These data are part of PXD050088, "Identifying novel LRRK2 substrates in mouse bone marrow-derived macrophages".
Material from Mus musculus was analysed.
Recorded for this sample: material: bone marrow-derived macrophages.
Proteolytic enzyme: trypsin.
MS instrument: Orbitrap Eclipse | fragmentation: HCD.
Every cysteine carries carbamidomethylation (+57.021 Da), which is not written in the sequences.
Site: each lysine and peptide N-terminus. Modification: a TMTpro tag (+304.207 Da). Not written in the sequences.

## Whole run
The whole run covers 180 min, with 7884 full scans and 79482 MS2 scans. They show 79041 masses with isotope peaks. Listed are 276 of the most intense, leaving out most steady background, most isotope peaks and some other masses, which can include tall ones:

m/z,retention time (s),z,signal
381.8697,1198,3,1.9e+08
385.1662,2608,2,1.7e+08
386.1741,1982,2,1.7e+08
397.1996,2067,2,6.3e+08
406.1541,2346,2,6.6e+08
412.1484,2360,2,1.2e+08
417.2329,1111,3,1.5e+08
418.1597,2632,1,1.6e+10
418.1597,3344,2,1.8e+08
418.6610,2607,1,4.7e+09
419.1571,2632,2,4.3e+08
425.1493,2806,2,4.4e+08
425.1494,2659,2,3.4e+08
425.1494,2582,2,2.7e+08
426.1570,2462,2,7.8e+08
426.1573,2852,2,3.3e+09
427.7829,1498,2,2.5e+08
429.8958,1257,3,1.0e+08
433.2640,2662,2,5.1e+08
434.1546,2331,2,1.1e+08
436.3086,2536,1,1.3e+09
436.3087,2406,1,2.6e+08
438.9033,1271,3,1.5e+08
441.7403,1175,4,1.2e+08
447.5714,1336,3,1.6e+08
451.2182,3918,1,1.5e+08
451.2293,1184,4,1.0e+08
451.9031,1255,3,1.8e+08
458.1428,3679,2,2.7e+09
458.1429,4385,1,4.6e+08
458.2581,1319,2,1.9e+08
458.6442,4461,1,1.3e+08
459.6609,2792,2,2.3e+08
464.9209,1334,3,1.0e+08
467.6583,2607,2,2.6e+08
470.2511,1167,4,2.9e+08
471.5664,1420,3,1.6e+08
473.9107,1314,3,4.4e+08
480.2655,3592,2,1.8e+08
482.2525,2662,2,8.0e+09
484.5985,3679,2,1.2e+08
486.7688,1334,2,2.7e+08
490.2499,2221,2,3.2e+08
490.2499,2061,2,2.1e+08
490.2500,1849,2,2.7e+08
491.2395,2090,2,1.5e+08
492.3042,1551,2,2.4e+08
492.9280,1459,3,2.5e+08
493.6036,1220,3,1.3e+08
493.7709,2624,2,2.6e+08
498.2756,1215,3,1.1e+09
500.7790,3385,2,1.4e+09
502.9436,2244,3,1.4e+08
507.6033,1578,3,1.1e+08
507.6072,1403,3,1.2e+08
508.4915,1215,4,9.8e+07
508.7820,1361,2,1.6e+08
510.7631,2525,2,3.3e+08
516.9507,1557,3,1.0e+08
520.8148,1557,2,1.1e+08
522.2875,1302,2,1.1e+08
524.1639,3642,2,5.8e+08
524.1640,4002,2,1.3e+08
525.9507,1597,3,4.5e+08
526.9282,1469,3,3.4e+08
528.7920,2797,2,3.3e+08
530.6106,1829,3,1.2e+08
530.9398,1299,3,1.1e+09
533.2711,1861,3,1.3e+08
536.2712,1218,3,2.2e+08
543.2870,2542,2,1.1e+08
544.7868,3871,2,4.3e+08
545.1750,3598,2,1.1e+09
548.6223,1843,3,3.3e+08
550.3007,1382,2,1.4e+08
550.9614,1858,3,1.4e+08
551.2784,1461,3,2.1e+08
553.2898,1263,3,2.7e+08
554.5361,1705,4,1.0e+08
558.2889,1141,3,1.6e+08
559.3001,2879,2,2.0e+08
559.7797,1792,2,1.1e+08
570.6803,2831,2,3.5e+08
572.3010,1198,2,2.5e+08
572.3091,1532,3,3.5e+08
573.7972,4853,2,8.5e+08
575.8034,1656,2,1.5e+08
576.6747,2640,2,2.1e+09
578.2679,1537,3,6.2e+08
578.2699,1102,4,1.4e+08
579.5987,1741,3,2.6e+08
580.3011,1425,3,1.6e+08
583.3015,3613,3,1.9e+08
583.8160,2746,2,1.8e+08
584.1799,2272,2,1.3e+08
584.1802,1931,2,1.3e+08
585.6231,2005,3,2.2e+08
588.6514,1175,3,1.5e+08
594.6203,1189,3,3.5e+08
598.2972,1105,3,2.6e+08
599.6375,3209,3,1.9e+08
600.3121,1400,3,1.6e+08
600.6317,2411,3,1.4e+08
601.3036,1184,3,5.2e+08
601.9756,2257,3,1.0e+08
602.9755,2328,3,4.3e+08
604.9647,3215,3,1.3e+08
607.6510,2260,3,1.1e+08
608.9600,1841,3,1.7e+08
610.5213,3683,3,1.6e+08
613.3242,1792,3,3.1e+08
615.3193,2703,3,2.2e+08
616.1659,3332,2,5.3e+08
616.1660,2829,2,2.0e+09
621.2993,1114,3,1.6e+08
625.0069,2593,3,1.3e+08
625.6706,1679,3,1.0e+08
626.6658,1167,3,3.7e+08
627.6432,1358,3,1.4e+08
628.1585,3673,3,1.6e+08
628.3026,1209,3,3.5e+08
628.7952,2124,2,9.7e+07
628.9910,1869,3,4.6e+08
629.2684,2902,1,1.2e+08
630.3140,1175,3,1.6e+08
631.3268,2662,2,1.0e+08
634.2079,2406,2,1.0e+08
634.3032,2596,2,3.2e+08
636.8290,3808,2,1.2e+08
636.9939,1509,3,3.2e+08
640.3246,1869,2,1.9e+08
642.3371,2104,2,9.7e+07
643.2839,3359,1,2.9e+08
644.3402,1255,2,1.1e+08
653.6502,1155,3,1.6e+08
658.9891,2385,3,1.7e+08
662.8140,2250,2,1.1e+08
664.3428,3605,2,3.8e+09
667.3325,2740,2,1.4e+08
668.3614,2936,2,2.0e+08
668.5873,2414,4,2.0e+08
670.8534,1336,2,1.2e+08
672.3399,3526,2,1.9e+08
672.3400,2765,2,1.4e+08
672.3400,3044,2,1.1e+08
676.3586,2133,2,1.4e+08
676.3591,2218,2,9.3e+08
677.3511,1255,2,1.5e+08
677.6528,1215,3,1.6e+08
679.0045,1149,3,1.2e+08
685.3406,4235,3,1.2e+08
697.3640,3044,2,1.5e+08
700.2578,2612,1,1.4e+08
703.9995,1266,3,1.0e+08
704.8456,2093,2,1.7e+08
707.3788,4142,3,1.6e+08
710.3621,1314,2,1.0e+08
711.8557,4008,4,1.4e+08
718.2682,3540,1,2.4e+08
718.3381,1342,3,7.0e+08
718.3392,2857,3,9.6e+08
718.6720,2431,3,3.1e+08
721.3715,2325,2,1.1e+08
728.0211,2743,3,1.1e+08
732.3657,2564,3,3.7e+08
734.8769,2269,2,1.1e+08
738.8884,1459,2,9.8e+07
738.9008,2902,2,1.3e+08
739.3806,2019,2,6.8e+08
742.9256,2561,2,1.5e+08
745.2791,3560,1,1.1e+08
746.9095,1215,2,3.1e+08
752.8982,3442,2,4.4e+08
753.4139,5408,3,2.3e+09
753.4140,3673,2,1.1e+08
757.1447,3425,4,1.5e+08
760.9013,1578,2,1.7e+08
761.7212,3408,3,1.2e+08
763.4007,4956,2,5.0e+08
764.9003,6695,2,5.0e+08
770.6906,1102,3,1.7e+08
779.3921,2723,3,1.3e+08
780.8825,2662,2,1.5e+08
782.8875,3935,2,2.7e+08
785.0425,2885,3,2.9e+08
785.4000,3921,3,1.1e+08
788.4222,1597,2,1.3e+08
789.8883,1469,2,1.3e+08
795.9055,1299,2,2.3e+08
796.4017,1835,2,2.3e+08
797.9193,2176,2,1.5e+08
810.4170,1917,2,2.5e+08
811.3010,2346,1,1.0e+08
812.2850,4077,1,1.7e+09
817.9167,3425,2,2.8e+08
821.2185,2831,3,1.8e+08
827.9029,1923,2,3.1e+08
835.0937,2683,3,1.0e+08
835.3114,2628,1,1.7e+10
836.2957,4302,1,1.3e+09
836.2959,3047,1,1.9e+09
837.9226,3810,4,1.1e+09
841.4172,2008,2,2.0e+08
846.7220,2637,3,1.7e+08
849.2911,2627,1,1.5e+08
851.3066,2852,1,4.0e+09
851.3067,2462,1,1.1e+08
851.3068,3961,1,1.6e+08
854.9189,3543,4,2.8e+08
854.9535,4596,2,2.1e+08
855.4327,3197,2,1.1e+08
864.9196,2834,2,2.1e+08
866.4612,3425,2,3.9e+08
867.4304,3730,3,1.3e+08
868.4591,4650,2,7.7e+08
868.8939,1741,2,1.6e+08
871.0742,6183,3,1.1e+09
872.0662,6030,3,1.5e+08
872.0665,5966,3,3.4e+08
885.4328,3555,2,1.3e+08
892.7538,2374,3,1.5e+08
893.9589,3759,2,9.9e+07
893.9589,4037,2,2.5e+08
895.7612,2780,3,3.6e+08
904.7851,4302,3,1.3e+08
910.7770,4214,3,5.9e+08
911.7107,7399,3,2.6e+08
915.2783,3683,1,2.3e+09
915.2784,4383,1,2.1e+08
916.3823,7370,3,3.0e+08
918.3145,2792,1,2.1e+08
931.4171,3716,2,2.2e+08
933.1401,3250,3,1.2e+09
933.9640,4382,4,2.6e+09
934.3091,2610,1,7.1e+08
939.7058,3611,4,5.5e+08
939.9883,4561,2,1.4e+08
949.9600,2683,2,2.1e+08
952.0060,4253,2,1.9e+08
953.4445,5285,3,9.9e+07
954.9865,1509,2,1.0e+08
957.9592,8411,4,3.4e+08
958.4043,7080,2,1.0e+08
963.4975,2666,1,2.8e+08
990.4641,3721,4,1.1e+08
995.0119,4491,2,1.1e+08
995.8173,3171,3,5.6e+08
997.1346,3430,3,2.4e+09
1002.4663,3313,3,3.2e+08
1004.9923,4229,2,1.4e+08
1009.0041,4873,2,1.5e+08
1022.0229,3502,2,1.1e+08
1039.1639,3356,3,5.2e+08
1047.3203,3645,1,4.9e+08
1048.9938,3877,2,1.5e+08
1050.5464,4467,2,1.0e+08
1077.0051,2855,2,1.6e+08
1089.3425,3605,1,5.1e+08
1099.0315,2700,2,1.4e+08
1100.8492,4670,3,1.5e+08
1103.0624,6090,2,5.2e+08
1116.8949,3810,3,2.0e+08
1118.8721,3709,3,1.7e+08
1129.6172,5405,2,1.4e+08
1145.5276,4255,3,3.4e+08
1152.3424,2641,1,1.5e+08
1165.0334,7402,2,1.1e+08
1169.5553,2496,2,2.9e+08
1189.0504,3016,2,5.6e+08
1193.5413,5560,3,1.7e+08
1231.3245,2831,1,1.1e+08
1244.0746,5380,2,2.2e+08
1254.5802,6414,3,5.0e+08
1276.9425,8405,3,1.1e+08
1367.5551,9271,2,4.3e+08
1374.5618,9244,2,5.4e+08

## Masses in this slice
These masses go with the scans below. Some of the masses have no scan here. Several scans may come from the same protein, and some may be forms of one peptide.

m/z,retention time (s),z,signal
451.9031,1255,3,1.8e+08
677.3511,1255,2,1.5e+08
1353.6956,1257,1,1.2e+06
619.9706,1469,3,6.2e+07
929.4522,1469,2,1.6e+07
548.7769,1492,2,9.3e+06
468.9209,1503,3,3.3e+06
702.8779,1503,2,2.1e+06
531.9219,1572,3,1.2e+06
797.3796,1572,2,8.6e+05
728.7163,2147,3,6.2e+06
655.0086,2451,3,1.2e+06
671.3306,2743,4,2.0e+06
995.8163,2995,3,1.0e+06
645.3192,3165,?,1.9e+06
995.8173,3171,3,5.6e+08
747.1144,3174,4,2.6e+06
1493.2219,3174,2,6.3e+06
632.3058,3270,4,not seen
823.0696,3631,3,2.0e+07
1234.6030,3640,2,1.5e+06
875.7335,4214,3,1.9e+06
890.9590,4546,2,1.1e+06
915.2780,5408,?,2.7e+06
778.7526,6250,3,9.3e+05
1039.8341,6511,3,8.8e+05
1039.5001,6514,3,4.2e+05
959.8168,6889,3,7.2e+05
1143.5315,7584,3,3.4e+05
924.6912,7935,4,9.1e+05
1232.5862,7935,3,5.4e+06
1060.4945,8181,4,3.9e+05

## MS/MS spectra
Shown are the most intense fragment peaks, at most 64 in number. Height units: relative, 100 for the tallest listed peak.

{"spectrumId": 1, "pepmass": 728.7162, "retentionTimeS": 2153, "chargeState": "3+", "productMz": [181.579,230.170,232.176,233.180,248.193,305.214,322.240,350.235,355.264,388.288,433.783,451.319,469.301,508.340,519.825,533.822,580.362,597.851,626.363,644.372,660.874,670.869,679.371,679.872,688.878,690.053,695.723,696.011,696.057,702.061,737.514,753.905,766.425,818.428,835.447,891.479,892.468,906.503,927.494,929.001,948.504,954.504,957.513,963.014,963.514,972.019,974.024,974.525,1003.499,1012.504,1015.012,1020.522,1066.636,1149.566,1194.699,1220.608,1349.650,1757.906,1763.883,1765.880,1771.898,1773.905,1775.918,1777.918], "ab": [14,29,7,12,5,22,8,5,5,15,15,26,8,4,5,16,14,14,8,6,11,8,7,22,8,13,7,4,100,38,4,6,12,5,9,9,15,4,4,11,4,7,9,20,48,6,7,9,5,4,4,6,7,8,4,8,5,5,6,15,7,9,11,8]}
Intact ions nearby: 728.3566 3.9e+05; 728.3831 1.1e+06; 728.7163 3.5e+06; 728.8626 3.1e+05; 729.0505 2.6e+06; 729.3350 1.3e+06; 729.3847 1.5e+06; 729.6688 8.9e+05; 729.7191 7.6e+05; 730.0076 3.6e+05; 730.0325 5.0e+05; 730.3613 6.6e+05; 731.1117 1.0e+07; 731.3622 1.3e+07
Possible sequences:
  KEAEQGS(ph)GEEK (0.99)
Source protein: ATP-binding cassette sub-family F member 1 (Abcf1, Q6P542)
Interpreted peaks: y1 (451.32) | y2 (580.36) | y4 (766.43) | b1 (737.51) | b2(2+) (433.78) | b3(2+) (469.30) | b4 (1066.64) | b4(2+) (533.82) | b5 (1194.70) | b5(2+) (597.85) | b6(2+) (626.36) | y5-98 (835.45) | y6-98 (892.47) | y7-98 (1020.52) | y8-98 (1149.57) | y9-98 (1220.61) | y10-98 (1349.65) | b7-98(2+) (660.87) | b9-98(2+) (753.91) | b10-98(2+) (818.43) | precursor-98(3+) (696.06) | intact tag (305.21)

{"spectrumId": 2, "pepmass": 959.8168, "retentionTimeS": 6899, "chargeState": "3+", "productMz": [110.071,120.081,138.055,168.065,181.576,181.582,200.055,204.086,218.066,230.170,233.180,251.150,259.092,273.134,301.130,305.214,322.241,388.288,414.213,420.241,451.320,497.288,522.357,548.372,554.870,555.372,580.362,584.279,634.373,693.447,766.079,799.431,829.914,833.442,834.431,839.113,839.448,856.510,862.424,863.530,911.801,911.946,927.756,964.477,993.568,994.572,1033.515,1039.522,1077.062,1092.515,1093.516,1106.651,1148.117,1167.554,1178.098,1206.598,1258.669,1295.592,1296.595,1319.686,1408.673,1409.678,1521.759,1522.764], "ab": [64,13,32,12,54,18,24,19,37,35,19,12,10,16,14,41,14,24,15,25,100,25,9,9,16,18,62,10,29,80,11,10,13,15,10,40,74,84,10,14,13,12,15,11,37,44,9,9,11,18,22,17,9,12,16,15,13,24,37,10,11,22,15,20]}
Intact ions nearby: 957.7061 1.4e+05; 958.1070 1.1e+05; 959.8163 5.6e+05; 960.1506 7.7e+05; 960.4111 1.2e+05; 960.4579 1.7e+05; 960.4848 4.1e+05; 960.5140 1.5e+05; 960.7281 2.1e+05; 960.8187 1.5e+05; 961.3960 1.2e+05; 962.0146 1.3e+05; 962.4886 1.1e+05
Possible sequences: no confident match

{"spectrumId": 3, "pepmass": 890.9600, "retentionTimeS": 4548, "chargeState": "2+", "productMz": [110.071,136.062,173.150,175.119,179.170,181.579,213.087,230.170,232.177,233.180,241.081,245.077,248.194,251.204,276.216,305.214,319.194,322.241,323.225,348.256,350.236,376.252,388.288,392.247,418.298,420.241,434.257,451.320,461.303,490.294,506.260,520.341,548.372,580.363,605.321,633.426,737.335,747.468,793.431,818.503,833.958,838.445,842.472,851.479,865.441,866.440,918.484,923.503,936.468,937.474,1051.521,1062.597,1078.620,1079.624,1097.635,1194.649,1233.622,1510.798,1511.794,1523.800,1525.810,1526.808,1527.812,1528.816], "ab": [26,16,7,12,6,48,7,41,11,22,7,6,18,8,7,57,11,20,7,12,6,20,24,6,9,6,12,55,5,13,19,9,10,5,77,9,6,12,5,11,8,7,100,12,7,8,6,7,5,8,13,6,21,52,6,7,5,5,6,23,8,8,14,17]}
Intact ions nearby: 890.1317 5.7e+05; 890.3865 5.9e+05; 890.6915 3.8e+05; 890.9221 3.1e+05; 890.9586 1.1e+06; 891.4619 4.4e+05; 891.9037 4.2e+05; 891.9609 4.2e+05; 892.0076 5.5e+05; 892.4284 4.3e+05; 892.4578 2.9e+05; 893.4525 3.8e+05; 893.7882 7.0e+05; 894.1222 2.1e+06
Possible sequences:
  ANDPYANLS(ph)K (0.99)
Source protein: ATP-binding cassette sub-family F member 1 (Abcf1, Q6P542)
Interpreted peaks: y1 (451.32) | b1 (376.25) | b2 (490.29) | b3 (605.32) | b5 (865.44) | b6 (936.47) | y2-98 (520.34) | y3-98 (633.43) | y4-98 (747.47) | y5-98 (818.50) | y7-98 (1078.62) | a1 (348.26) | intact tag (305.21)

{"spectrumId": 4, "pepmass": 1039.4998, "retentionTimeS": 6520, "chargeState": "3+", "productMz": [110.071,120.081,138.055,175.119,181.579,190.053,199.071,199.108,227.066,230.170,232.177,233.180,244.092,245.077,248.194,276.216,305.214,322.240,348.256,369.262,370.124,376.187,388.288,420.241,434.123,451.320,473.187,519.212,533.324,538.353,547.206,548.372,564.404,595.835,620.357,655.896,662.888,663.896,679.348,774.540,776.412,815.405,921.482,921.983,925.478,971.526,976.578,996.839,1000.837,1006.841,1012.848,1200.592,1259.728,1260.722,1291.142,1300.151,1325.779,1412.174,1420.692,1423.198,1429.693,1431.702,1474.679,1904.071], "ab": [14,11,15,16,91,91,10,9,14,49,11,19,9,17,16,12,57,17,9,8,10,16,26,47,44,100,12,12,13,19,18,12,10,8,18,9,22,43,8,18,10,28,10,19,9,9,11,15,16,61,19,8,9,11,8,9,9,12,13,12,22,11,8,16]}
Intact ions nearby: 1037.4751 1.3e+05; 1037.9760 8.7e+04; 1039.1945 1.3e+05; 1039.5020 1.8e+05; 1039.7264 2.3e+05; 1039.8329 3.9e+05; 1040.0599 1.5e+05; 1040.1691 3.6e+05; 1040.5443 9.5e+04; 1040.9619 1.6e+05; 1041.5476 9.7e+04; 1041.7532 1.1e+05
Possible sequences:
  DISS(ph)SLNSLADSNAREFEEESK (0.50)
  DISSS(ph)LNSLADSNAREFEEESK (0.35)
  DISSSLNS(ph)LADSNAREFEEESK (0.05)
Same sequence; the site is what is uncertain.
Source protein: Metastasis-associated protein MTA2 (Mta2, Q9R190)
Interpreted peaks, assuming the first: y1 (451.32) | y2 (538.35) | y5 (925.48) | y8(2+) (679.35) | y11(2+) (815.41) | b1 (420.24) | b2 (533.32) | b3 (620.36) | y21-98(2+) (1300.15) | b5-98 (776.41) | precursor-98(3+) (1006.84) | Imm-F (120.08) | intact tag (305.21)

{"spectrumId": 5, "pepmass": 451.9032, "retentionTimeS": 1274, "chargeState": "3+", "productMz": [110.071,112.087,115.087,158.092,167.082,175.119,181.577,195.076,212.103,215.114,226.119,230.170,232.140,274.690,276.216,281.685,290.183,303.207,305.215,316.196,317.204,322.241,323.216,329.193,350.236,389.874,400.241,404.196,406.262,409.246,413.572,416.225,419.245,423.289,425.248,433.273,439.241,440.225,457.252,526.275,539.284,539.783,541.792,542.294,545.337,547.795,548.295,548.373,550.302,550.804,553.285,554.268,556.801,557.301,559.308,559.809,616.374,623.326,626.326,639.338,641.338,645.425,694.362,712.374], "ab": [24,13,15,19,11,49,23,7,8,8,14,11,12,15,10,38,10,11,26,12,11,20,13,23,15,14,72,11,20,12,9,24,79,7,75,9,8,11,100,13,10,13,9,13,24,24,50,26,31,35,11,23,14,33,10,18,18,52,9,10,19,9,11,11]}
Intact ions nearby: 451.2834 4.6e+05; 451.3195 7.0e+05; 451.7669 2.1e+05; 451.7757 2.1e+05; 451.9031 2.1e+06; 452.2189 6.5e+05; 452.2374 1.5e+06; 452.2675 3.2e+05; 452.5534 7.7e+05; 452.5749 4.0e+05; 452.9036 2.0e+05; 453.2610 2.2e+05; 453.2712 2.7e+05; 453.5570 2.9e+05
Possible sequences:
  TRAPS(ph)PQGR (0.99)
Source protein: Ubiquitin carboxyl-terminal hydrolase MINDY-1 (Mindy1, Q76LS9)
Interpreted peaks: y1 (175.12) | y2 (232.14) | y4 (457.25) | b1 (406.26) | b2(2+) (281.69) | b3(2+) (317.20) | y1-17 (158.09) | y2-17 (215.11) | y4-18 (439.24) | y4-17 (440.23) | y5-98 (526.28) | y6-98 (623.33) | y7-98 (694.36) | b2-17 (545.34) | b3-17 (616.37) | b5-98(2+) (400.24) | precursor-98(3+) (419.25) | Imm-R-17 (112.09) | intact tag (305.22)

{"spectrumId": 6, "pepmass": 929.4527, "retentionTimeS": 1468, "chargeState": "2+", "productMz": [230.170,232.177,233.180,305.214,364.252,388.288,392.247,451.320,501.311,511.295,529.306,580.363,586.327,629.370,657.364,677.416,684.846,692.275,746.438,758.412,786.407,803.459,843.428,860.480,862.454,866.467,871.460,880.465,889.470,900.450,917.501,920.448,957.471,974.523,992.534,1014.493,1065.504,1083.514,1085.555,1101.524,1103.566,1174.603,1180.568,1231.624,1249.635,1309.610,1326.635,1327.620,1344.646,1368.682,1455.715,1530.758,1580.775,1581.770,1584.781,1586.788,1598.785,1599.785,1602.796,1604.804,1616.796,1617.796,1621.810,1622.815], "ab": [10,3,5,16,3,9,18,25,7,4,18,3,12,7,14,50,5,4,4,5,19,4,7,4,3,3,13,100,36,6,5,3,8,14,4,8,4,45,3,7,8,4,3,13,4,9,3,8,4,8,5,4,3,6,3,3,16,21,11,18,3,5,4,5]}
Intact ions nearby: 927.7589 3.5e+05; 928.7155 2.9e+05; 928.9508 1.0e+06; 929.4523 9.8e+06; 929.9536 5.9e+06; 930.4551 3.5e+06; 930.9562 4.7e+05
Possible sequences:
  SHGAEGGGGS(ph)PEK (0.99)
Source protein: Ubiquitin carboxyl-terminal hydrolase MINDY-1 (Mindy1, Q76LS9)
Interpreted peaks: y1 (451.32) | y2 (580.36) | y3 (677.42) | b1 (392.25) | b2 (529.31) | b3 (586.33) | b4 (657.36) | b5 (786.41) | b6 (843.43) | b7 (900.45) | b8 (957.47) | b9 (1014.49) | y4-98 (746.44) | y5-98 (803.46) | y6-98 (860.48) | y7-98 (917.50) | y8-98 (974.52) | y9-98 (1103.57) | y10-98 (1174.60) | y11-98 (1231.62) | y12-98 (1368.68) | y12-98(2+) (684.85) | b2-18 (511.30) | b10-98 (1083.51) | b11-98 (1180.57) | b12-98 (1309.61) | a1 (364.25) | a2 (501.31) | a4 (629.37) | a5 (758.41) | precursor-98(2+) (880.47) | precursor-18(2+) (920.45) | intact tag (305.21)

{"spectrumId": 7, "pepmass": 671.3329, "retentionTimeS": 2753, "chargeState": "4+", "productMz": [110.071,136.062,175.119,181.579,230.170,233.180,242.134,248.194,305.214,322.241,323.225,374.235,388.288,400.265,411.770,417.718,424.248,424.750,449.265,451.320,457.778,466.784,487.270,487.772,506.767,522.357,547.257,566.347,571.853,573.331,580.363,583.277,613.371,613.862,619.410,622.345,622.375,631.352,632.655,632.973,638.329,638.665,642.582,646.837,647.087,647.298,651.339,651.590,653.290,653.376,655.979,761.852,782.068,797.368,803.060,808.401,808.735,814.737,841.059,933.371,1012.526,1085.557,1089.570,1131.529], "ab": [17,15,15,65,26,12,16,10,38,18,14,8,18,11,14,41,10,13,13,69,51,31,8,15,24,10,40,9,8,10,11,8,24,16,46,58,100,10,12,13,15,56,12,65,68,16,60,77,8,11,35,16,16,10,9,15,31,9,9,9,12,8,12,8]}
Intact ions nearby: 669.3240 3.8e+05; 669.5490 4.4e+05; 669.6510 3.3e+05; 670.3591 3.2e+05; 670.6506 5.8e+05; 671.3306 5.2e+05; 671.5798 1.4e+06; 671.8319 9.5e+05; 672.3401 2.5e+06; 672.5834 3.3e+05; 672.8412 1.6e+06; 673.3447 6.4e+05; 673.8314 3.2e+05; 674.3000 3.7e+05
Possible sequences:
  EREDSGDAETQAFRS(ph)PAK (0.99)
Source protein: Bromodomain-containing protein 7 (Brd7, O88665)
Interpreted peaks: y1 (451.32) | y2 (522.36) | y3 (619.41) | y6 (1089.57) | b4(2+) (417.72) | b7(2+) (547.26) | b9(2+) (647.30) | b11(2+) (761.85) | b12(2+) (797.37) | b14(3+) (632.97) | b2-17 (573.33) | precursor-98(4+) (646.84) | intact tag (305.21) | precursor-98(4+) iso1 (647.09)

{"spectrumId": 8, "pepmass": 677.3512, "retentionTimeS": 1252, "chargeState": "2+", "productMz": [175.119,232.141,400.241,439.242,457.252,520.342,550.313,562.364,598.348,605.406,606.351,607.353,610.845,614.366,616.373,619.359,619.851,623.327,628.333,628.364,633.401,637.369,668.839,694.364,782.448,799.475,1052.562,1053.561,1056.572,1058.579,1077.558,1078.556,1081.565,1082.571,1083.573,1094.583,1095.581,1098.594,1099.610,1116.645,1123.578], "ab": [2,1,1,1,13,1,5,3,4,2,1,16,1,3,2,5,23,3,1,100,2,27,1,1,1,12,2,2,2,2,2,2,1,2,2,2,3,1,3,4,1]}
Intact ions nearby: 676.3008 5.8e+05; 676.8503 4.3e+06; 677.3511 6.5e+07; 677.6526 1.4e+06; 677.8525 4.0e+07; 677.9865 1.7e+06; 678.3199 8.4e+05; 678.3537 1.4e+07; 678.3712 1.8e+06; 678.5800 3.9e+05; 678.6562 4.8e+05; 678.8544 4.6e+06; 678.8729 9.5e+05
Same neutral mass as scan 5, in a different charge state and at about the same time. Recurring here: scan 5's y1, y2 and y4.
Possible sequences:
  TRAPS(ph)PQGR (0.99)
Source protein: Ubiquitin carboxyl-terminal hydrolase MINDY-1 (Mindy1, Q76LS9)
Interpreted peaks: y1 (175.12) | y2 (232.14) | y4 (457.25) | b2 (562.36) | b3 (633.40) | y4-18 (439.24) | y6-98 (623.33) | y7-98 (694.36) | b3-17 (616.37) | b5-98 (799.48) | b5-98(2+) (400.24) | a3 (605.41) | precursor-98(2+) (628.36) | precursor-17(2+) (668.84)

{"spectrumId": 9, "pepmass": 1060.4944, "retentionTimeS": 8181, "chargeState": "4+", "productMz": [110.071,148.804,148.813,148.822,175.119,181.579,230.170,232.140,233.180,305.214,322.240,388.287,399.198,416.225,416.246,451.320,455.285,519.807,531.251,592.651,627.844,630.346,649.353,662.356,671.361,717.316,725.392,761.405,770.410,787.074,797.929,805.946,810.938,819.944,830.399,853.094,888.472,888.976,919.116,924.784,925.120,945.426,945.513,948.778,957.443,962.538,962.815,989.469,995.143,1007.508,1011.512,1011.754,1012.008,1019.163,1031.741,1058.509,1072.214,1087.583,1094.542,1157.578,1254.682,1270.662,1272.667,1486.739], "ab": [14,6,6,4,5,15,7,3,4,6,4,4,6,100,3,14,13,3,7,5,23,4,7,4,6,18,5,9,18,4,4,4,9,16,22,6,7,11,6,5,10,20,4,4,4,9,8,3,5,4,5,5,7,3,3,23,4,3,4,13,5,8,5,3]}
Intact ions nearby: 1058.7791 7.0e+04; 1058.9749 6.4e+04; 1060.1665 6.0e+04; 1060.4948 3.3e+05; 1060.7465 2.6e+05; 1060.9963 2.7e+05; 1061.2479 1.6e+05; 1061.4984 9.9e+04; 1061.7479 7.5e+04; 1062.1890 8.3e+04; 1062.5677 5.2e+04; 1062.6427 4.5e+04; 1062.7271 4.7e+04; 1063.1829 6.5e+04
Possible sequences:
  GKDETDSPTVHLGLDS(ph)DS(ph)ESELVIDLGEDPSGR picked at isotope +1 (0.60)
  GKDETDSPTVHLGLDSDS(ph)ES(ph)ELVIDLGEDPSGR picked at isotope +1 (0.10)
  GKDETDSPTVHLGLDS(ph)DSES(ph)ELVIDLGEDPSGR picked at isotope +1 (0.10)
  GKDETDS(ph)PTVHLGLDS(ph)DSESELVIDLGEDPSGR picked at isotope +1 (0.10)
Same sequence; the site is what is uncertain.
Source protein: Protein kinase C binding protein 1 (Zmynd8, Q80Y82)
Interpreted peaks, assuming the first: y1 (175.12) | y2 (232.14) | y4 (416.23) | y5 (531.25) | y7 (717.32) | y8 (830.40) | y9 (945.43) | y10 (1058.51) | y11 (1157.58) | y12 (1270.66) | y14 (1486.74) | b3(2+) (455.29) | b4(2+) (519.81) | b6 (1254.68) | b6(2+) (627.84) | b7(2+) (671.36) | b9(2+) (770.41) | b10(2+) (819.94) | b11(2+) (888.47) | b11(3+) (592.65) | b12(3+) (630.35) | b13(3+) (649.35) | b15(2+) (1087.58) | b15(3+) (725.39) | y4-17 (399.20) | b7-18(2+) (662.36) | b9-18(2+) (761.41) | b10-18(2+) (810.94) | Imm-H (110.07) | intact tag (305.21) | b11(2+) iso1 (888.98)

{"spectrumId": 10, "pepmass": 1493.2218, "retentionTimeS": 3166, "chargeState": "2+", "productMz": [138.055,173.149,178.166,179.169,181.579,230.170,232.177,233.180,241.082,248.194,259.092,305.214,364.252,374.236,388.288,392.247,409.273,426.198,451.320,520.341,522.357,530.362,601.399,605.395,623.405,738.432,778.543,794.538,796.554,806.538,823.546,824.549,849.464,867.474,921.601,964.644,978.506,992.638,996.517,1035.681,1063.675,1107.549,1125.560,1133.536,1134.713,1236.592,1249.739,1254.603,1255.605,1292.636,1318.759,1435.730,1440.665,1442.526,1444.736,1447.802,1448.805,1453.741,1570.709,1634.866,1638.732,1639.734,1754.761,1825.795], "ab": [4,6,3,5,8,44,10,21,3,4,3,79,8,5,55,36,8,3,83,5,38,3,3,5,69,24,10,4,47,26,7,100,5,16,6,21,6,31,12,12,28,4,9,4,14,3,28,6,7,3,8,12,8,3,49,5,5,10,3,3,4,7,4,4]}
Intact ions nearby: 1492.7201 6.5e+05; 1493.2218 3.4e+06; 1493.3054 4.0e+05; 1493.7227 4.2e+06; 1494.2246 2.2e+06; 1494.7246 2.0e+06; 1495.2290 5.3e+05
Possible sequences:
  SKPAAADS(ph)EGEEEEEDTAK (0.99)
Source protein: ATP-binding cassette sub-family F member 1 (Abcf1, Q6P542)
Interpreted peaks: y1 (451.32) | y2 (522.36) | y3 (623.41) | y4 (738.43) | y5 (867.47) | y6 (996.52) | y7 (1125.56) | y8 (1254.60) | y10 (1440.67) | b1 (392.25) | b2 (824.55) | b3 (921.60) | b4 (992.64) | b5 (1063.68) | b6 (1134.71) | b7 (1249.74) | y3-18 (605.40) | y5-18 (849.46) | y6-18 (978.51) | y7-18 (1107.55) | y8-18 (1236.59) | y12-98 (1638.73) | b2-18 (806.54) | b8-98 (1318.76) | b9-98 (1447.80) | a1 (364.25) | a2 (796.55) | a4 (964.64) | a5 (1035.68) | internal EE-18 (241.08) | internal EE (259.09) | internal PAAAD (426.20) | internal KP (530.36) | internal KPA (601.40) | intact tag (305.21) | y8 iso1 (1255.61) | b9-98 iso1 (1448.81) | y12-98 iso1 (1639.73)

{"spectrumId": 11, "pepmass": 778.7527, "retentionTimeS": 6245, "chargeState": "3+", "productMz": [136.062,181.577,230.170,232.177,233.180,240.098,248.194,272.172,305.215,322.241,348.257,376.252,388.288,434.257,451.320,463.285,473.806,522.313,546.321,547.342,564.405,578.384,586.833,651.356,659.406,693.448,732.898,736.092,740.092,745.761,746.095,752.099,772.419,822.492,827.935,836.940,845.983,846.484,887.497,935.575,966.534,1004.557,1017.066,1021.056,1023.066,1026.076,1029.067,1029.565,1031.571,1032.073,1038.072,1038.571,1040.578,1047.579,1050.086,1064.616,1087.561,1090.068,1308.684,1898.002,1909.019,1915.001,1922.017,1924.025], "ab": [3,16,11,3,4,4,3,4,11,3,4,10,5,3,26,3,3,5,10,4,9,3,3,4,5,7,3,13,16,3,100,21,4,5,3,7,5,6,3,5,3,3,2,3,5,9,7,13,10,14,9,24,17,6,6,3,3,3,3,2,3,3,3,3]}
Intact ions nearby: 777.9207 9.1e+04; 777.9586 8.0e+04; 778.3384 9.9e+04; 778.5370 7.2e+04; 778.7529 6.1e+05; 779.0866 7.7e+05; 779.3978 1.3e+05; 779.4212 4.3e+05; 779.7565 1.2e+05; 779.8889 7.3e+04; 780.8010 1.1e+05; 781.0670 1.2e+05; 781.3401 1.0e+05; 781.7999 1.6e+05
Possible sequences:
  AST(ph)LLRDEELEEIK (0.98)
Source protein: Calcineurin B homologous protein 1 (Chp1, P61022)
Interpreted peaks: y1 (451.32) | y2 (564.41) | y3 (693.45) | y4 (822.49) | y5 (935.58) | y6 (1064.62) | y8 (1308.68) | y9(2+) (732.90) | y11(2+) (845.98) | b1 (376.25) | b2 (463.29) | y12-98(2+) (887.50) | b3-98 (546.32) | b4-98 (659.41) | b7-98(2+) (522.31) | b8-98(2+) (586.83) | b9-98(2+) (651.36) | b11-98(2+) (772.42) | b12-98(2+) (836.94) | a1 (348.26) | precursor-98(3+) (746.10) | intact tag (305.22) | y11(2+) iso1 (846.48)

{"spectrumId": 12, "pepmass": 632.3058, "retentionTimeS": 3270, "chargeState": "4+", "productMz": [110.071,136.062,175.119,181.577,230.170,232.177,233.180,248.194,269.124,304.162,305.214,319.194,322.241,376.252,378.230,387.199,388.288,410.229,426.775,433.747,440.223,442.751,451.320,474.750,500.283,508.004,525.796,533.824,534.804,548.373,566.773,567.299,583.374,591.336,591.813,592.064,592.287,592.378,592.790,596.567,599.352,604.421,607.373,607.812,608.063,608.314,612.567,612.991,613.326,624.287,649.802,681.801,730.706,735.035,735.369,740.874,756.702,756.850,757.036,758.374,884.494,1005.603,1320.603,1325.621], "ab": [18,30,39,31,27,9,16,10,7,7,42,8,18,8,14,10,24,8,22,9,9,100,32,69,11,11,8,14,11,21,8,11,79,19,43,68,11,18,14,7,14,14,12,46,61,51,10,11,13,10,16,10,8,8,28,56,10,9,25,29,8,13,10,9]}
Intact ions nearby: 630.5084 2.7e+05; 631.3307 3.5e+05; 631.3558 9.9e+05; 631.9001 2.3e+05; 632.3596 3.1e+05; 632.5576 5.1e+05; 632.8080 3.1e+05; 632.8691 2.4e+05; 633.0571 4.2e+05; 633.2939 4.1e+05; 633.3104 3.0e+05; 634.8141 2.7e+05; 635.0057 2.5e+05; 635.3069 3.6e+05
Possible sequences:
  KDVDDDS(ph)DERVLM(ox)ER (0.99)
Source protein: ATP-binding cassette sub-family F member 1 (Abcf1, Q6P542)
Interpreted peaks: y1 (175.12) | y2 (304.16) | y6(2+) (410.23) | y7(2+) (474.75) | b2(2+) (426.78) | b4(2+) (533.82) | b5(2+) (591.34) | y3-64 (387.20) | y4-64 (500.28) | y5-64 (599.35) | y6-64(2+) (378.23) | y7-64 (884.49) | y7-64(2+) (442.75) | y9-98(2+) (566.77) | y10-98(2+) (624.29) | y11-98(2+) (681.80) | b8-98(2+) (740.87) | precursor-98(4+) (607.81) | intact tag (305.21) | precursor-98(4+) iso1 (608.06) | precursor-98(4+) iso2 (608.31)

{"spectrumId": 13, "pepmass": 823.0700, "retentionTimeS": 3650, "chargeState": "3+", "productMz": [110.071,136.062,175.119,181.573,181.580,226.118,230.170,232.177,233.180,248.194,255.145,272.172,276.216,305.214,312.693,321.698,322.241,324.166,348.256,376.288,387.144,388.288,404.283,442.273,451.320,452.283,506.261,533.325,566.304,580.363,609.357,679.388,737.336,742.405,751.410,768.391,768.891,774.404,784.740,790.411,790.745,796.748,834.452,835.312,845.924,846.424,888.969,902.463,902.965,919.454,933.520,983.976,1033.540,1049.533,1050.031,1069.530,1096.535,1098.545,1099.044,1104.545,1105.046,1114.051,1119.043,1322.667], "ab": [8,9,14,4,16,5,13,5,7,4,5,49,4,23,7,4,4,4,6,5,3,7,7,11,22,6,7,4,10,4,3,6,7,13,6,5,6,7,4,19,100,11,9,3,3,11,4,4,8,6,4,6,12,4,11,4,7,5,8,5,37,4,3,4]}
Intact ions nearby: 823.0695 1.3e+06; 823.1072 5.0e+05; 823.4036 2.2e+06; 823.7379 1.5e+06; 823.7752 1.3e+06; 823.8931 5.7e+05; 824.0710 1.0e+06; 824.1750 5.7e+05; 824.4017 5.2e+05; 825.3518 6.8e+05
Possible sequences:
  VETAEVCSRPQELPQS(ph)PR (0.99)
Source protein: Ubiquitin carboxyl-terminal hydrolase MINDY-1 (Mindy1, Q76LS9)
Interpreted peaks: y1 (175.12) | y2 (272.17) | b1 (404.28) | b2 (533.33) | b5 (834.45) | b6 (933.52) | b12(2+) (845.92) | b13(2+) (902.46) | y2-17 (255.15) | y5-98 (566.30) | y6-98 (679.39) | y9-98 (1033.54) | y13-98(2+) (768.39) | b16-98(2+) (1049.53) | a1 (376.29) | precursor-98(3+) (790.41) | intact tag (305.21) | y13-98(2+) iso1 (768.89) | b13(2+) iso1 (902.97)

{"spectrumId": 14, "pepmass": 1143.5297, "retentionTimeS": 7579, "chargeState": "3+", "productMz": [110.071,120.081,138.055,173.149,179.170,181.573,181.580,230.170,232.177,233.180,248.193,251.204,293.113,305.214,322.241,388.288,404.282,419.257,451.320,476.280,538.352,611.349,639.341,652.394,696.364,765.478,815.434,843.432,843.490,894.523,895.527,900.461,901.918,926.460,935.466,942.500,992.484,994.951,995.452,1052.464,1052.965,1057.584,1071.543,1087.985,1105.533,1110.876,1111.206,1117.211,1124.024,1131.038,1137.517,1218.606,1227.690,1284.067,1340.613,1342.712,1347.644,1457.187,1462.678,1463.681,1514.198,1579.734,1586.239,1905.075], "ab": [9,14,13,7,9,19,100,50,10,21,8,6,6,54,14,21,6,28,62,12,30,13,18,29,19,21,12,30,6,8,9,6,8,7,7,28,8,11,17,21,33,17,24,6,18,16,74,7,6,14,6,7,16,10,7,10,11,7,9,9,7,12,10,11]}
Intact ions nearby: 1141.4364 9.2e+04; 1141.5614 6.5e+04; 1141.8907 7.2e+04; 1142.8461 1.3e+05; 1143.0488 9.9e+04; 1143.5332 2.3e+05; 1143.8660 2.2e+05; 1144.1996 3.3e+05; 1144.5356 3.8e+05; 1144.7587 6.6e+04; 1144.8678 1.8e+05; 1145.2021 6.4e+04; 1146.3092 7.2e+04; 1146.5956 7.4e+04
Possible sequences:
  NGYGFVEFEDS(ph)RDADDAVYELNSK (0.99)
Source protein: Serine/arginine-rich splicing factor 6 (Srsf6, Q3TWW8)
Interpreted peaks: y1 (451.32) | y2 (538.35) | y3 (652.39) | y4 (765.48) | y5 (894.52) | y6 (1057.58) | y8 (1227.69) | y9 (1342.71) | y13(2+) (900.46) | b1 (419.26) | b2 (476.28) | b3 (639.34) | b4 (696.36) | b5 (843.43) | b6 (942.50) | b7 (1071.54) | b8 (1218.61) | b9 (1347.64) | b10 (1462.68) | y15-98(2+) (992.48) | b13-98(2+) (901.92) | b15-98(2+) (994.95) | b16-98(2+) (1052.46) | b17-98(2+) (1087.99) | a3 (611.35) | a5 (815.43) | precursor-98(3+) (1110.88) | internal YE (293.11) | Imm-F (120.08) | intact tag (305.21) | b15-98(2+) iso1 (995.45) | b16-98(2+) iso1 (1052.97) | b10 iso1 (1463.68)

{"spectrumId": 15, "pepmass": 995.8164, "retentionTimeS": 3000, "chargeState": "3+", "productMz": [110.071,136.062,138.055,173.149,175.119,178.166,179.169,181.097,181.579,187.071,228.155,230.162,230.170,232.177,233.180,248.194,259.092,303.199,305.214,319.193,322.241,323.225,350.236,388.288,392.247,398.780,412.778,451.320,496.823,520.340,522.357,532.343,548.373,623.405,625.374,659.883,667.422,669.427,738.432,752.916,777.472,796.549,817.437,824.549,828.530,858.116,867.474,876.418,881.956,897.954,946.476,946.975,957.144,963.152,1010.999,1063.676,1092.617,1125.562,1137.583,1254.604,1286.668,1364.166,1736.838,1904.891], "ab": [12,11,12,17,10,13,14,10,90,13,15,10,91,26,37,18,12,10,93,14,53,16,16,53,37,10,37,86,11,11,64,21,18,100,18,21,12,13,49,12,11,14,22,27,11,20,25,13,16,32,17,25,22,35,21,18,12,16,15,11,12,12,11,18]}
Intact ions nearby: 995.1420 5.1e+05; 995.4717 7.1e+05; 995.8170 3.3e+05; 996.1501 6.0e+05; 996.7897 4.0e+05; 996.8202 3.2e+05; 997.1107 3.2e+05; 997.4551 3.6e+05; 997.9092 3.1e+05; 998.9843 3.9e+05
The same neutral mass as scan 10, in a different charge state, but 3 min earlier. The peaks in common include that scan's b5, y1, y2, y3, y4, y5, y7 and y8.
Possible sequences:
  SKPAAADS(ph)EGEEEEEDTAK (0.99)
Source protein: ATP-binding cassette sub-family F member 1 (Abcf1, Q6P542)
Interpreted peaks: y1 (451.32) | y2 (522.36) | y3 (623.41) | y4 (738.43) | y5 (867.47) | y7 (1125.56) | y8 (1254.60) | b1 (392.25) | b2 (824.55) | b2(2+) (412.78) | b4(2+) (496.82) | b5 (1063.68) | b5(2+) (532.34) | b7(2+) (625.37) | y3-18(2+) (303.20) | b8-98(2+) (659.88) | b10-98(2+) (752.92) | b11-98(2+) (817.44) | b12-98(2+) (881.96) | b13-98(2+) (946.48) | b14-98(2+) (1011.00) | a2 (796.55) | precursor-98(3+) (963.15) | internal AD (187.07) | internal EE (259.09) | intact tag (305.21) | b13-98(2+) iso1 (946.98)

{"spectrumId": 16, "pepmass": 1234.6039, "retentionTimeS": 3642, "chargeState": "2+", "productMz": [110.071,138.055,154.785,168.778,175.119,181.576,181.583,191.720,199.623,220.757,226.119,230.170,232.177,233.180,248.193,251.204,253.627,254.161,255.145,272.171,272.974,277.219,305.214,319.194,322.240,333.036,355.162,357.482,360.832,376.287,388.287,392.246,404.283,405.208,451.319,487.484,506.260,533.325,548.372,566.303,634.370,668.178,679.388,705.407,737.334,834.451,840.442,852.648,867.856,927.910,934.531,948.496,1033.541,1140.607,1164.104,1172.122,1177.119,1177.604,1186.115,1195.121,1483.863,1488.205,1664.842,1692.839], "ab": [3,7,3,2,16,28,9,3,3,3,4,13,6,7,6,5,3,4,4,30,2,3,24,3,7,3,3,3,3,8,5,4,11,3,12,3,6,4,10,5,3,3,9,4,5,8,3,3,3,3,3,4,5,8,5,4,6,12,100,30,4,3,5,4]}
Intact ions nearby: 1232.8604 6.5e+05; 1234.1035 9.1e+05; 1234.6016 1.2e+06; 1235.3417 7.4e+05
Possible sequences:
  VETAEVCSRPQELPQS(ph)PR picked at isotope +1 (0.90)
Source protein: Ubiquitin carboxyl-terminal hydrolase MINDY-1 (Mindy1, Q76LS9)
Interpreted peaks: y1 (175.12) | y2 (272.17) | b1 (404.28) | b2 (533.33) | b3 (634.37) | b4 (705.41) | b5 (834.45) | y2-18 (254.16) | y2-17 (255.15) | y5-98 (566.30) | y6-98 (679.39) | y9-98 (1033.54) | a1 (376.29) | internal PQE (355.16) | intact tag (305.21)

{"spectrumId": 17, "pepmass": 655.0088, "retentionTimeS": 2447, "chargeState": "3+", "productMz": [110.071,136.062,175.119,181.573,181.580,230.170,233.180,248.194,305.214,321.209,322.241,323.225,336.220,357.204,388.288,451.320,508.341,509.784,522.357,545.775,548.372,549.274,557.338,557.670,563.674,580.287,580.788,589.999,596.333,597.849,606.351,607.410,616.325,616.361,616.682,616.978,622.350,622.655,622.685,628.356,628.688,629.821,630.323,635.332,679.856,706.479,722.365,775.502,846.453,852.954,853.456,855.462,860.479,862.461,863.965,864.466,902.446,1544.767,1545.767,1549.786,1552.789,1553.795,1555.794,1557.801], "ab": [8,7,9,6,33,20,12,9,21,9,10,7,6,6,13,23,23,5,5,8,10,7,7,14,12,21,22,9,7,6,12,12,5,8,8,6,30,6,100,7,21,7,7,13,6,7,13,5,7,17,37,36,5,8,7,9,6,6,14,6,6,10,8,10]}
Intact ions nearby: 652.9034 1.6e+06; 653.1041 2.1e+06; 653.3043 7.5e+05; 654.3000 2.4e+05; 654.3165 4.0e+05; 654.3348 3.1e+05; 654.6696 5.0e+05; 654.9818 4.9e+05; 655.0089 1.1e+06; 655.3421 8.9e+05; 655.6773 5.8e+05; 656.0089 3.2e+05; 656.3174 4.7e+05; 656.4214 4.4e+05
Possible sequences:
  SNESPRDS(ph)VVGK (0.99)
Source protein: Hyccin 2 (Hycc2, Q8C729)
Interpreted peaks: y1 (451.32) | y2 (508.34) | y3 (607.41) | y4 (706.48) | b3 (635.33) | b4 (722.37) | b7(2+) (545.78) | y5-98 (775.50) | y5-18 (855.46) | b8-98(2+) (580.29) | b9-98(2+) (629.82) | precursor-98(3+) (622.35) | intact tag (305.21) | b8-98(2+) iso1 (580.79) | b9-98(2+) iso1 (630.32)

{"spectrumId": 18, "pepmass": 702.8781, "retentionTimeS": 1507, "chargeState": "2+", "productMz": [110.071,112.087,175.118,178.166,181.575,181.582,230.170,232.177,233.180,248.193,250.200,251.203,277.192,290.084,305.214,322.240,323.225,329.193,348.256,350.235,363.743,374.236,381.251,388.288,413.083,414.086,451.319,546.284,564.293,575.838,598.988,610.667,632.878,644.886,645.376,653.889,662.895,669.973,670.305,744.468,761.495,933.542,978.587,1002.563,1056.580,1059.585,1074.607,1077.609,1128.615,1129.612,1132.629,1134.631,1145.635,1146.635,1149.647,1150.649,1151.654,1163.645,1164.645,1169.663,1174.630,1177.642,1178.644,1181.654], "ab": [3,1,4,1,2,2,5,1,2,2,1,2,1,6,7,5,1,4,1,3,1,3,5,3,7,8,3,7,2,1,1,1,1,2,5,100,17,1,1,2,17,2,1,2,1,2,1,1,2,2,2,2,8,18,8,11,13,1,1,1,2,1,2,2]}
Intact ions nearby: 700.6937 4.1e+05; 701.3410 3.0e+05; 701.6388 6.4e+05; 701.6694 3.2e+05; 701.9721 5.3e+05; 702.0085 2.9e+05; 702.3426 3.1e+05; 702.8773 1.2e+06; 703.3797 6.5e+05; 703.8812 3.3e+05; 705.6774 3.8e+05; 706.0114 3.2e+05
Possible sequences:
  S(ph)GDKPGR (0.99)
Source protein: CREB-regulated transcription coactivator 3 (Crtc3, Q91X84)
Interpreted peaks: y1 (175.12) | y3 (329.19) | y4 (761.50) | y4(2+) (381.25) | y6 (933.54) | y4-17 (744.47) | b3-98 (546.28) | b4-98 (978.59) | precursor-98(2+) (653.89) | Imm-R-17 (112.09) | intact tag (305.21)

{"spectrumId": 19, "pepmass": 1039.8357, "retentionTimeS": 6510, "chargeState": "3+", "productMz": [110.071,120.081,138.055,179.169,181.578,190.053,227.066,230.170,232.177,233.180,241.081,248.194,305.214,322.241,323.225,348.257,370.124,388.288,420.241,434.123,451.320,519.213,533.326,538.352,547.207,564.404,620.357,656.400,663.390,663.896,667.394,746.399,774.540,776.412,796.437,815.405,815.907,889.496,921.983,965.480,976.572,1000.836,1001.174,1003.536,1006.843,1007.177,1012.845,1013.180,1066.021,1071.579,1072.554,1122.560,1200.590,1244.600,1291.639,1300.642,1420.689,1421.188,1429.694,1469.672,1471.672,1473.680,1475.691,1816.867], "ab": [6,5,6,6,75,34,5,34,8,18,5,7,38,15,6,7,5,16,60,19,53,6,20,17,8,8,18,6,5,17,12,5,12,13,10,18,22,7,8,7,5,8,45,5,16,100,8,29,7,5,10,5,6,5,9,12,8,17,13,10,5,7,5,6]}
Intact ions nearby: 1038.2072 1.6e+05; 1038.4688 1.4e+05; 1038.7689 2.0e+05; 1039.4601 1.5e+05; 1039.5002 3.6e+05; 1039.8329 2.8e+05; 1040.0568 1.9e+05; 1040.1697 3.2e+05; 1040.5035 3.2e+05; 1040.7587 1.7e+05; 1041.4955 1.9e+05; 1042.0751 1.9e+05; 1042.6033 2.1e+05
Possible sequences:
  DISS(ph)SLNSLADSNAREFEEESK picked at isotope +1 (0.50)
  DISSS(ph)LNSLADSNAREFEEESK picked at isotope +1 (0.40)
Same sequence; the site is what is uncertain.
Source protein: Metastasis-associated protein MTA2 (Mta2, Q9R190)
Interpreted peaks, assuming the first: y1 (451.32) | y2 (538.35) | y3 (667.39) | y4 (796.44) | y6 (1072.55) | y11(2+) (815.41) | b1 (420.24) | b2 (533.33) | b3 (620.36) | b5-98 (776.41) | b6-98 (889.50) | b7-98 (1003.54) | b11-18 (1469.67) | precursor-98(3+) (1006.84) | Imm-F (120.08) | intact tag (305.21) | y11(2+) iso1 (815.91) | precursor-98(3+) iso1 (1007.18)

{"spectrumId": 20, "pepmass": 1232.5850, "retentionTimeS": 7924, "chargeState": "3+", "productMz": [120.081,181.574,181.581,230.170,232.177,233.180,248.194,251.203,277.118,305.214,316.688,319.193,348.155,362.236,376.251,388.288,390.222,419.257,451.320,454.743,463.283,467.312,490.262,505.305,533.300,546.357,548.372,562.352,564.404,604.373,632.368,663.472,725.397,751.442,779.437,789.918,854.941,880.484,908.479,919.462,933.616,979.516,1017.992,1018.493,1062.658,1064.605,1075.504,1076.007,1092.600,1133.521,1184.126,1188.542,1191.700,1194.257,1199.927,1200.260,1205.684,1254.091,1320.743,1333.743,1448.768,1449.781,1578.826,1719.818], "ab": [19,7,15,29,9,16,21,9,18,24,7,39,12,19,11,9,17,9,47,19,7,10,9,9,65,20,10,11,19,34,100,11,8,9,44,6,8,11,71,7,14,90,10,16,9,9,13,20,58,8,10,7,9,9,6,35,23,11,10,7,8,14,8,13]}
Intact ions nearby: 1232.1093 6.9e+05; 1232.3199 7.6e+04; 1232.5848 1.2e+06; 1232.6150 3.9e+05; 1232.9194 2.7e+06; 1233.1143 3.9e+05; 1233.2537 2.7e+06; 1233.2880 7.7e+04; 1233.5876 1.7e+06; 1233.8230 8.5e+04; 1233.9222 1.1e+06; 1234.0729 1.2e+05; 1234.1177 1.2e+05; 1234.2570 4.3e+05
Possible sequences:
  GGNVFEALIQDDS(ph)EEEEEEEENRVLK (0.99)
Source protein: ATP-binding cassette sub-family F member 1 (Abcf1, Q6P542)
Interpreted peaks: y1 (451.32) | y2 (564.40) | y3 (663.47) | y5 (933.62) | y5(2+) (467.31) | y6 (1062.66) | y7 (1191.70) | y8 (1320.74) | y9 (1449.78) | y9(2+) (725.40) | y10 (1578.83) | y10(2+) (789.92) | b1 (362.24) | b2 (419.26) | b3 (533.30) | b4 (632.37) | b5 (779.44) | b6 (908.48) | b7 (979.52) | b8 (1092.60) | b9 (1205.68) | b10 (1333.74) | b11 (1448.77) | y14-98(2+) (1017.99) | y15-98(2+) (1075.50) | a3 (505.31) | a4 (604.37) | a5 (751.44) | a6 (880.48) | a8 (1064.61) | precursor-98(3+) (1199.93) | internal FE (277.12) | internal FEA (348.16) | Imm-F (120.08) | intact tag (305.21) | y14-98(2+) iso1 (1018.49) | y15-98(2+) iso1 (1076.01)

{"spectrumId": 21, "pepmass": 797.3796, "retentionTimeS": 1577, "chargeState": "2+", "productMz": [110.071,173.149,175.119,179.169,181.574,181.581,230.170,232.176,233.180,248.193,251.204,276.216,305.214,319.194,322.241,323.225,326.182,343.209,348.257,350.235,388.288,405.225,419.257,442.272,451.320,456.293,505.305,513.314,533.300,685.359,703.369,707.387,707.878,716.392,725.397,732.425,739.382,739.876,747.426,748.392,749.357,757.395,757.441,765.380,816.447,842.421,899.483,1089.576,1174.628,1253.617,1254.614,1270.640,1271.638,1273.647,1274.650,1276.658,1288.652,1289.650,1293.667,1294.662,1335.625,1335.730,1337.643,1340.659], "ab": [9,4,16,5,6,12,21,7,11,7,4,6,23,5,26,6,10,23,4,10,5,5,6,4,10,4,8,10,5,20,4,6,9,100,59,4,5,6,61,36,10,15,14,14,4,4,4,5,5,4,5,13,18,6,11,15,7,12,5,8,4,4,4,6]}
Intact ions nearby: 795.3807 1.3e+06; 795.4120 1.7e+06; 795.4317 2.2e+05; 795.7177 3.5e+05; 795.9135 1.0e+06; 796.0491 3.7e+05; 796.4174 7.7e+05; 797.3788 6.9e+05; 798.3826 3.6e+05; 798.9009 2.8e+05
Possible sequences:
  NNM(ox)S(ph)PHGIPAR (0.99)
Source protein: Metastasis-associated protein MTA1 (Mta1, Q8K4B0)
Interpreted peaks: y1 (175.12) | y3 (343.21) | y4 (456.29) | y5 (513.31) | y7 (747.43) | b1 (419.26) | b2 (533.30) | y3-17 (326.18) | y8-98 (816.45) | b4-98 (749.36) | a2 (505.31) | precursor-98(2+) (748.39) | precursor-64(2+) (765.38) | internal PHGI (405.23) | Imm-H (110.07) | intact tag (305.21)

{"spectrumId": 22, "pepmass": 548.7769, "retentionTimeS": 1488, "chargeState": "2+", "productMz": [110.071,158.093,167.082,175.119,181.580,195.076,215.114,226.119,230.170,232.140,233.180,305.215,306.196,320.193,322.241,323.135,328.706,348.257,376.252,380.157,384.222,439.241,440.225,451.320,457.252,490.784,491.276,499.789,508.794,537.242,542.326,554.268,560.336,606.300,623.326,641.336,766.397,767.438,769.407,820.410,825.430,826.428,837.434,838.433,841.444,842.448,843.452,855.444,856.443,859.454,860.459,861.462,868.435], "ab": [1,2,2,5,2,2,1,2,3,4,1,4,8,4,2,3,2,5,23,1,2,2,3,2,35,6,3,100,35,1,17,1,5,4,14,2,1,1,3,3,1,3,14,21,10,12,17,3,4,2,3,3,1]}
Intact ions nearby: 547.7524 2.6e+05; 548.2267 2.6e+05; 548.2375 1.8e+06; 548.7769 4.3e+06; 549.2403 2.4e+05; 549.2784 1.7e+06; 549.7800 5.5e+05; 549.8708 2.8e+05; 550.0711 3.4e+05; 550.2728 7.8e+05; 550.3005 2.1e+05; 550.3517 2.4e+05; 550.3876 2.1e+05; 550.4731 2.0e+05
Against scan 5, the neutral mass is about 257.15 Da lighter. The peaks in common include that scan's y1, y2 and y4.
Possible sequences:
  APS(ph)PQGR (0.80)
  something else (0.20)
Source protein: Ubiquitin carboxyl-terminal hydrolase MINDY-1 (Mindy1, Q76LS9), if the peptide is right
Interpreted peaks: y1 (175.12) | y2 (232.14) | y4 (457.25) | b1 (376.25) | y1-17 (158.09) | y2-17 (215.11) | y4-18 (439.24) | y4-17 (440.23) | y6-98 (623.33) | b3-98 (542.33) | b5-98 (767.44) | a1 (348.26) | precursor-98(2+) (499.79) | internal PQ (226.12) | intact tag (305.22)

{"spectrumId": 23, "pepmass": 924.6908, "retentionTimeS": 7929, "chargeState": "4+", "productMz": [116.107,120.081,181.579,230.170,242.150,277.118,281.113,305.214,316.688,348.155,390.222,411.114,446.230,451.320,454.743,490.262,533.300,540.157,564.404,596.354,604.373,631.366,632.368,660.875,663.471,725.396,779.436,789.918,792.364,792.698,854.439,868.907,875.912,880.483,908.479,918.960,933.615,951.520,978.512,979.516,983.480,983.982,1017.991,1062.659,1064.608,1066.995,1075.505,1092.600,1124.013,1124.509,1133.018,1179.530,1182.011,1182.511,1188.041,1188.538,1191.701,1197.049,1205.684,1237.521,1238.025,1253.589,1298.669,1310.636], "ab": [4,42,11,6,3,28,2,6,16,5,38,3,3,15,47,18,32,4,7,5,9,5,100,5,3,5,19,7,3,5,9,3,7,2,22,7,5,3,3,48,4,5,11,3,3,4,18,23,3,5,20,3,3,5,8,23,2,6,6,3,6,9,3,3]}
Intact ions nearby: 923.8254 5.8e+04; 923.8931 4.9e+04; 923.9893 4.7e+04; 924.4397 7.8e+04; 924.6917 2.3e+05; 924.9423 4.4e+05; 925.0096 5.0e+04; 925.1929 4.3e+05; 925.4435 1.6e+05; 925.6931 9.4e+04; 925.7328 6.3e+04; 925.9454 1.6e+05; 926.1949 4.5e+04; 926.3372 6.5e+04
Same neutral mass as scan 20, in a different charge state and at about the same time. The peaks in common include that scan's y1, y2, y3, y5, y6, y7, y9(2+) and y10(2+).
Possible sequences:
  GGNVFEALIQDDS(ph)EEEEEEEENRVLK (0.99)
Source protein: ATP-binding cassette sub-family F member 1 (Abcf1, Q6P542)
Interpreted peaks: y1 (451.32) | y2 (564.40) | y3 (663.47) | y5 (933.62) | y6 (1062.66) | y7 (1191.70) | y7(2+) (596.35) | y8(2+) (660.88) | y9(2+) (725.40) | y10(2+) (789.92) | y11(2+) (854.44) | y12(2+) (918.96) | y13(2+) (983.48) | y16(2+) (1182.01) | b3 (533.30) | b4 (632.37) | b5 (779.44) | b6 (908.48) | b7 (979.52) | b8 (1092.60) | b9 (1205.68) | y14-98(2+) (1017.99) | y15-98(2+) (1075.51) | y16-98(2+) (1133.02) | y17-98(2+) (1197.05) | y17-17(2+) (1237.52) | y18-98(2+) (1253.59) | a4 (604.37) | a6 (880.48) | a7 (951.52) | a8 (1064.61) | internal IQ (242.15) | internal FE (277.12) | internal FEA (348.16) | Imm-F (120.08) | intact tag (305.21) | y13(2+) iso1 (983.98) | y16(2+) iso1 (1182.51) | y17-17(2+) iso1 (1238.03)

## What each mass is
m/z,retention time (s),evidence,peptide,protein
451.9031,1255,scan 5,TRAPS(ph)PQGR,Mindy1
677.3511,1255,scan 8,TRAPS(ph)PQGR,Mindy1
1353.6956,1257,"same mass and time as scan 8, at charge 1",TRAPS(ph)PQGR,Mindy1
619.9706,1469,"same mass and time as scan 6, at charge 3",SHGAEGGGGS(ph)PEK,Mindy1
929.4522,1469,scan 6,SHGAEGGGGS(ph)PEK,Mindy1
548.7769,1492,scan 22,APS(ph)PQGR (uncertain),"Mindy1, if the peptide is right"
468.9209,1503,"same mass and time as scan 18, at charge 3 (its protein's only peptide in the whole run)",S(ph)GDKPGR,Crtc3 (rests on one peptide)
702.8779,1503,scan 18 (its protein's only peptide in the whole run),S(ph)GDKPGR,Crtc3 (rests on one peptide)
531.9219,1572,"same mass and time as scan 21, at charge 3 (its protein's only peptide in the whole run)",NNM(ox)S(ph)PHGIPAR,Mta1 (rests on one peptide)
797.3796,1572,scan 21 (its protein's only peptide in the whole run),NNM(ox)S(ph)PHGIPAR,Mta1 (rests on one peptide)
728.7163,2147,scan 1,KEAEQGS(ph)GEEK,Abcf1
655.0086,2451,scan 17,SNESPRDS(ph)VVGK,Hycc2
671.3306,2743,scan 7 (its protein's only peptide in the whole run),EREDSGDAETQAFRS(ph)PAK,Brd7 (rests on one peptide)
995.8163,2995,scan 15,SKPAAADS(ph)EGEEEEEDTAK,Abcf1
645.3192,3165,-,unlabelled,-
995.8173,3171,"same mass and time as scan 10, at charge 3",SKPAAADS(ph)EGEEEEEDTAK,Abcf1
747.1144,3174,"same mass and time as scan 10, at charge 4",SKPAAADS(ph)EGEEEEEDTAK,Abcf1
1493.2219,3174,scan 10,SKPAAADS(ph)EGEEEEEDTAK,Abcf1
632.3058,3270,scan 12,KDVDDDS(ph)DERVLM(ox)ER,Abcf1
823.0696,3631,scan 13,VETAEVCSRPQELPQS(ph)PR,Mindy1
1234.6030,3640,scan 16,VETAEVCSRPQELPQS(ph)PR picked at isotope +1,Mindy1
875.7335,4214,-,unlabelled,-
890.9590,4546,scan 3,ANDPYANLS(ph)K,Abcf1
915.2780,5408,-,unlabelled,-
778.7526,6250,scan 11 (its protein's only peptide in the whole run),AST(ph)LLRDEELEEIK,Chp1 (rests on one peptide)
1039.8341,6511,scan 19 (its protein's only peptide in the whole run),DISS(ph)SLNSLADSNAREFEEESK picked at isotope +1 (site uncertain),Mta2 (rests on one peptide)
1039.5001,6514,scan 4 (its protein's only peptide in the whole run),DISS(ph)SLNSLADSNAREFEEESK (site uncertain),Mta2 (rests on one peptide)
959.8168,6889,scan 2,unlabelled,-
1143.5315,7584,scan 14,NGYGFVEFEDS(ph)RDADDAVYELNSK,Srsf6
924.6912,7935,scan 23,GGNVFEALIQDDS(ph)EEEEEEEENRVLK,Abcf1
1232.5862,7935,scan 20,GGNVFEALIQDDS(ph)EEEEEEEENRVLK,Abcf1
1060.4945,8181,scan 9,GKDETDSPTVHLGLDS(ph)DS(ph)ESELVIDLGEDPSGR picked at isotope +1 (site uncertain),Zmynd8

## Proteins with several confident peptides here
- Scans 1, 3, 10, 12, 15, 20 and 23: 5 peptides of ATP-binding cassette sub-family F member 1 (Abcf1, Q6P542). These scans cover residues 84-98, 126-151, 187-205, 219-229 and 238-247 of its 837 residues.
- Scans 5, 6, 8, 13 and 16: 3 peptides of Ubiquitin carboxyl-terminal hydrolase MINDY-1 (Mindy1, Q76LS9). These scans cover residues 88-105, 373-385 and 436-444 of its 468 residues. Scan 22 may belong here too.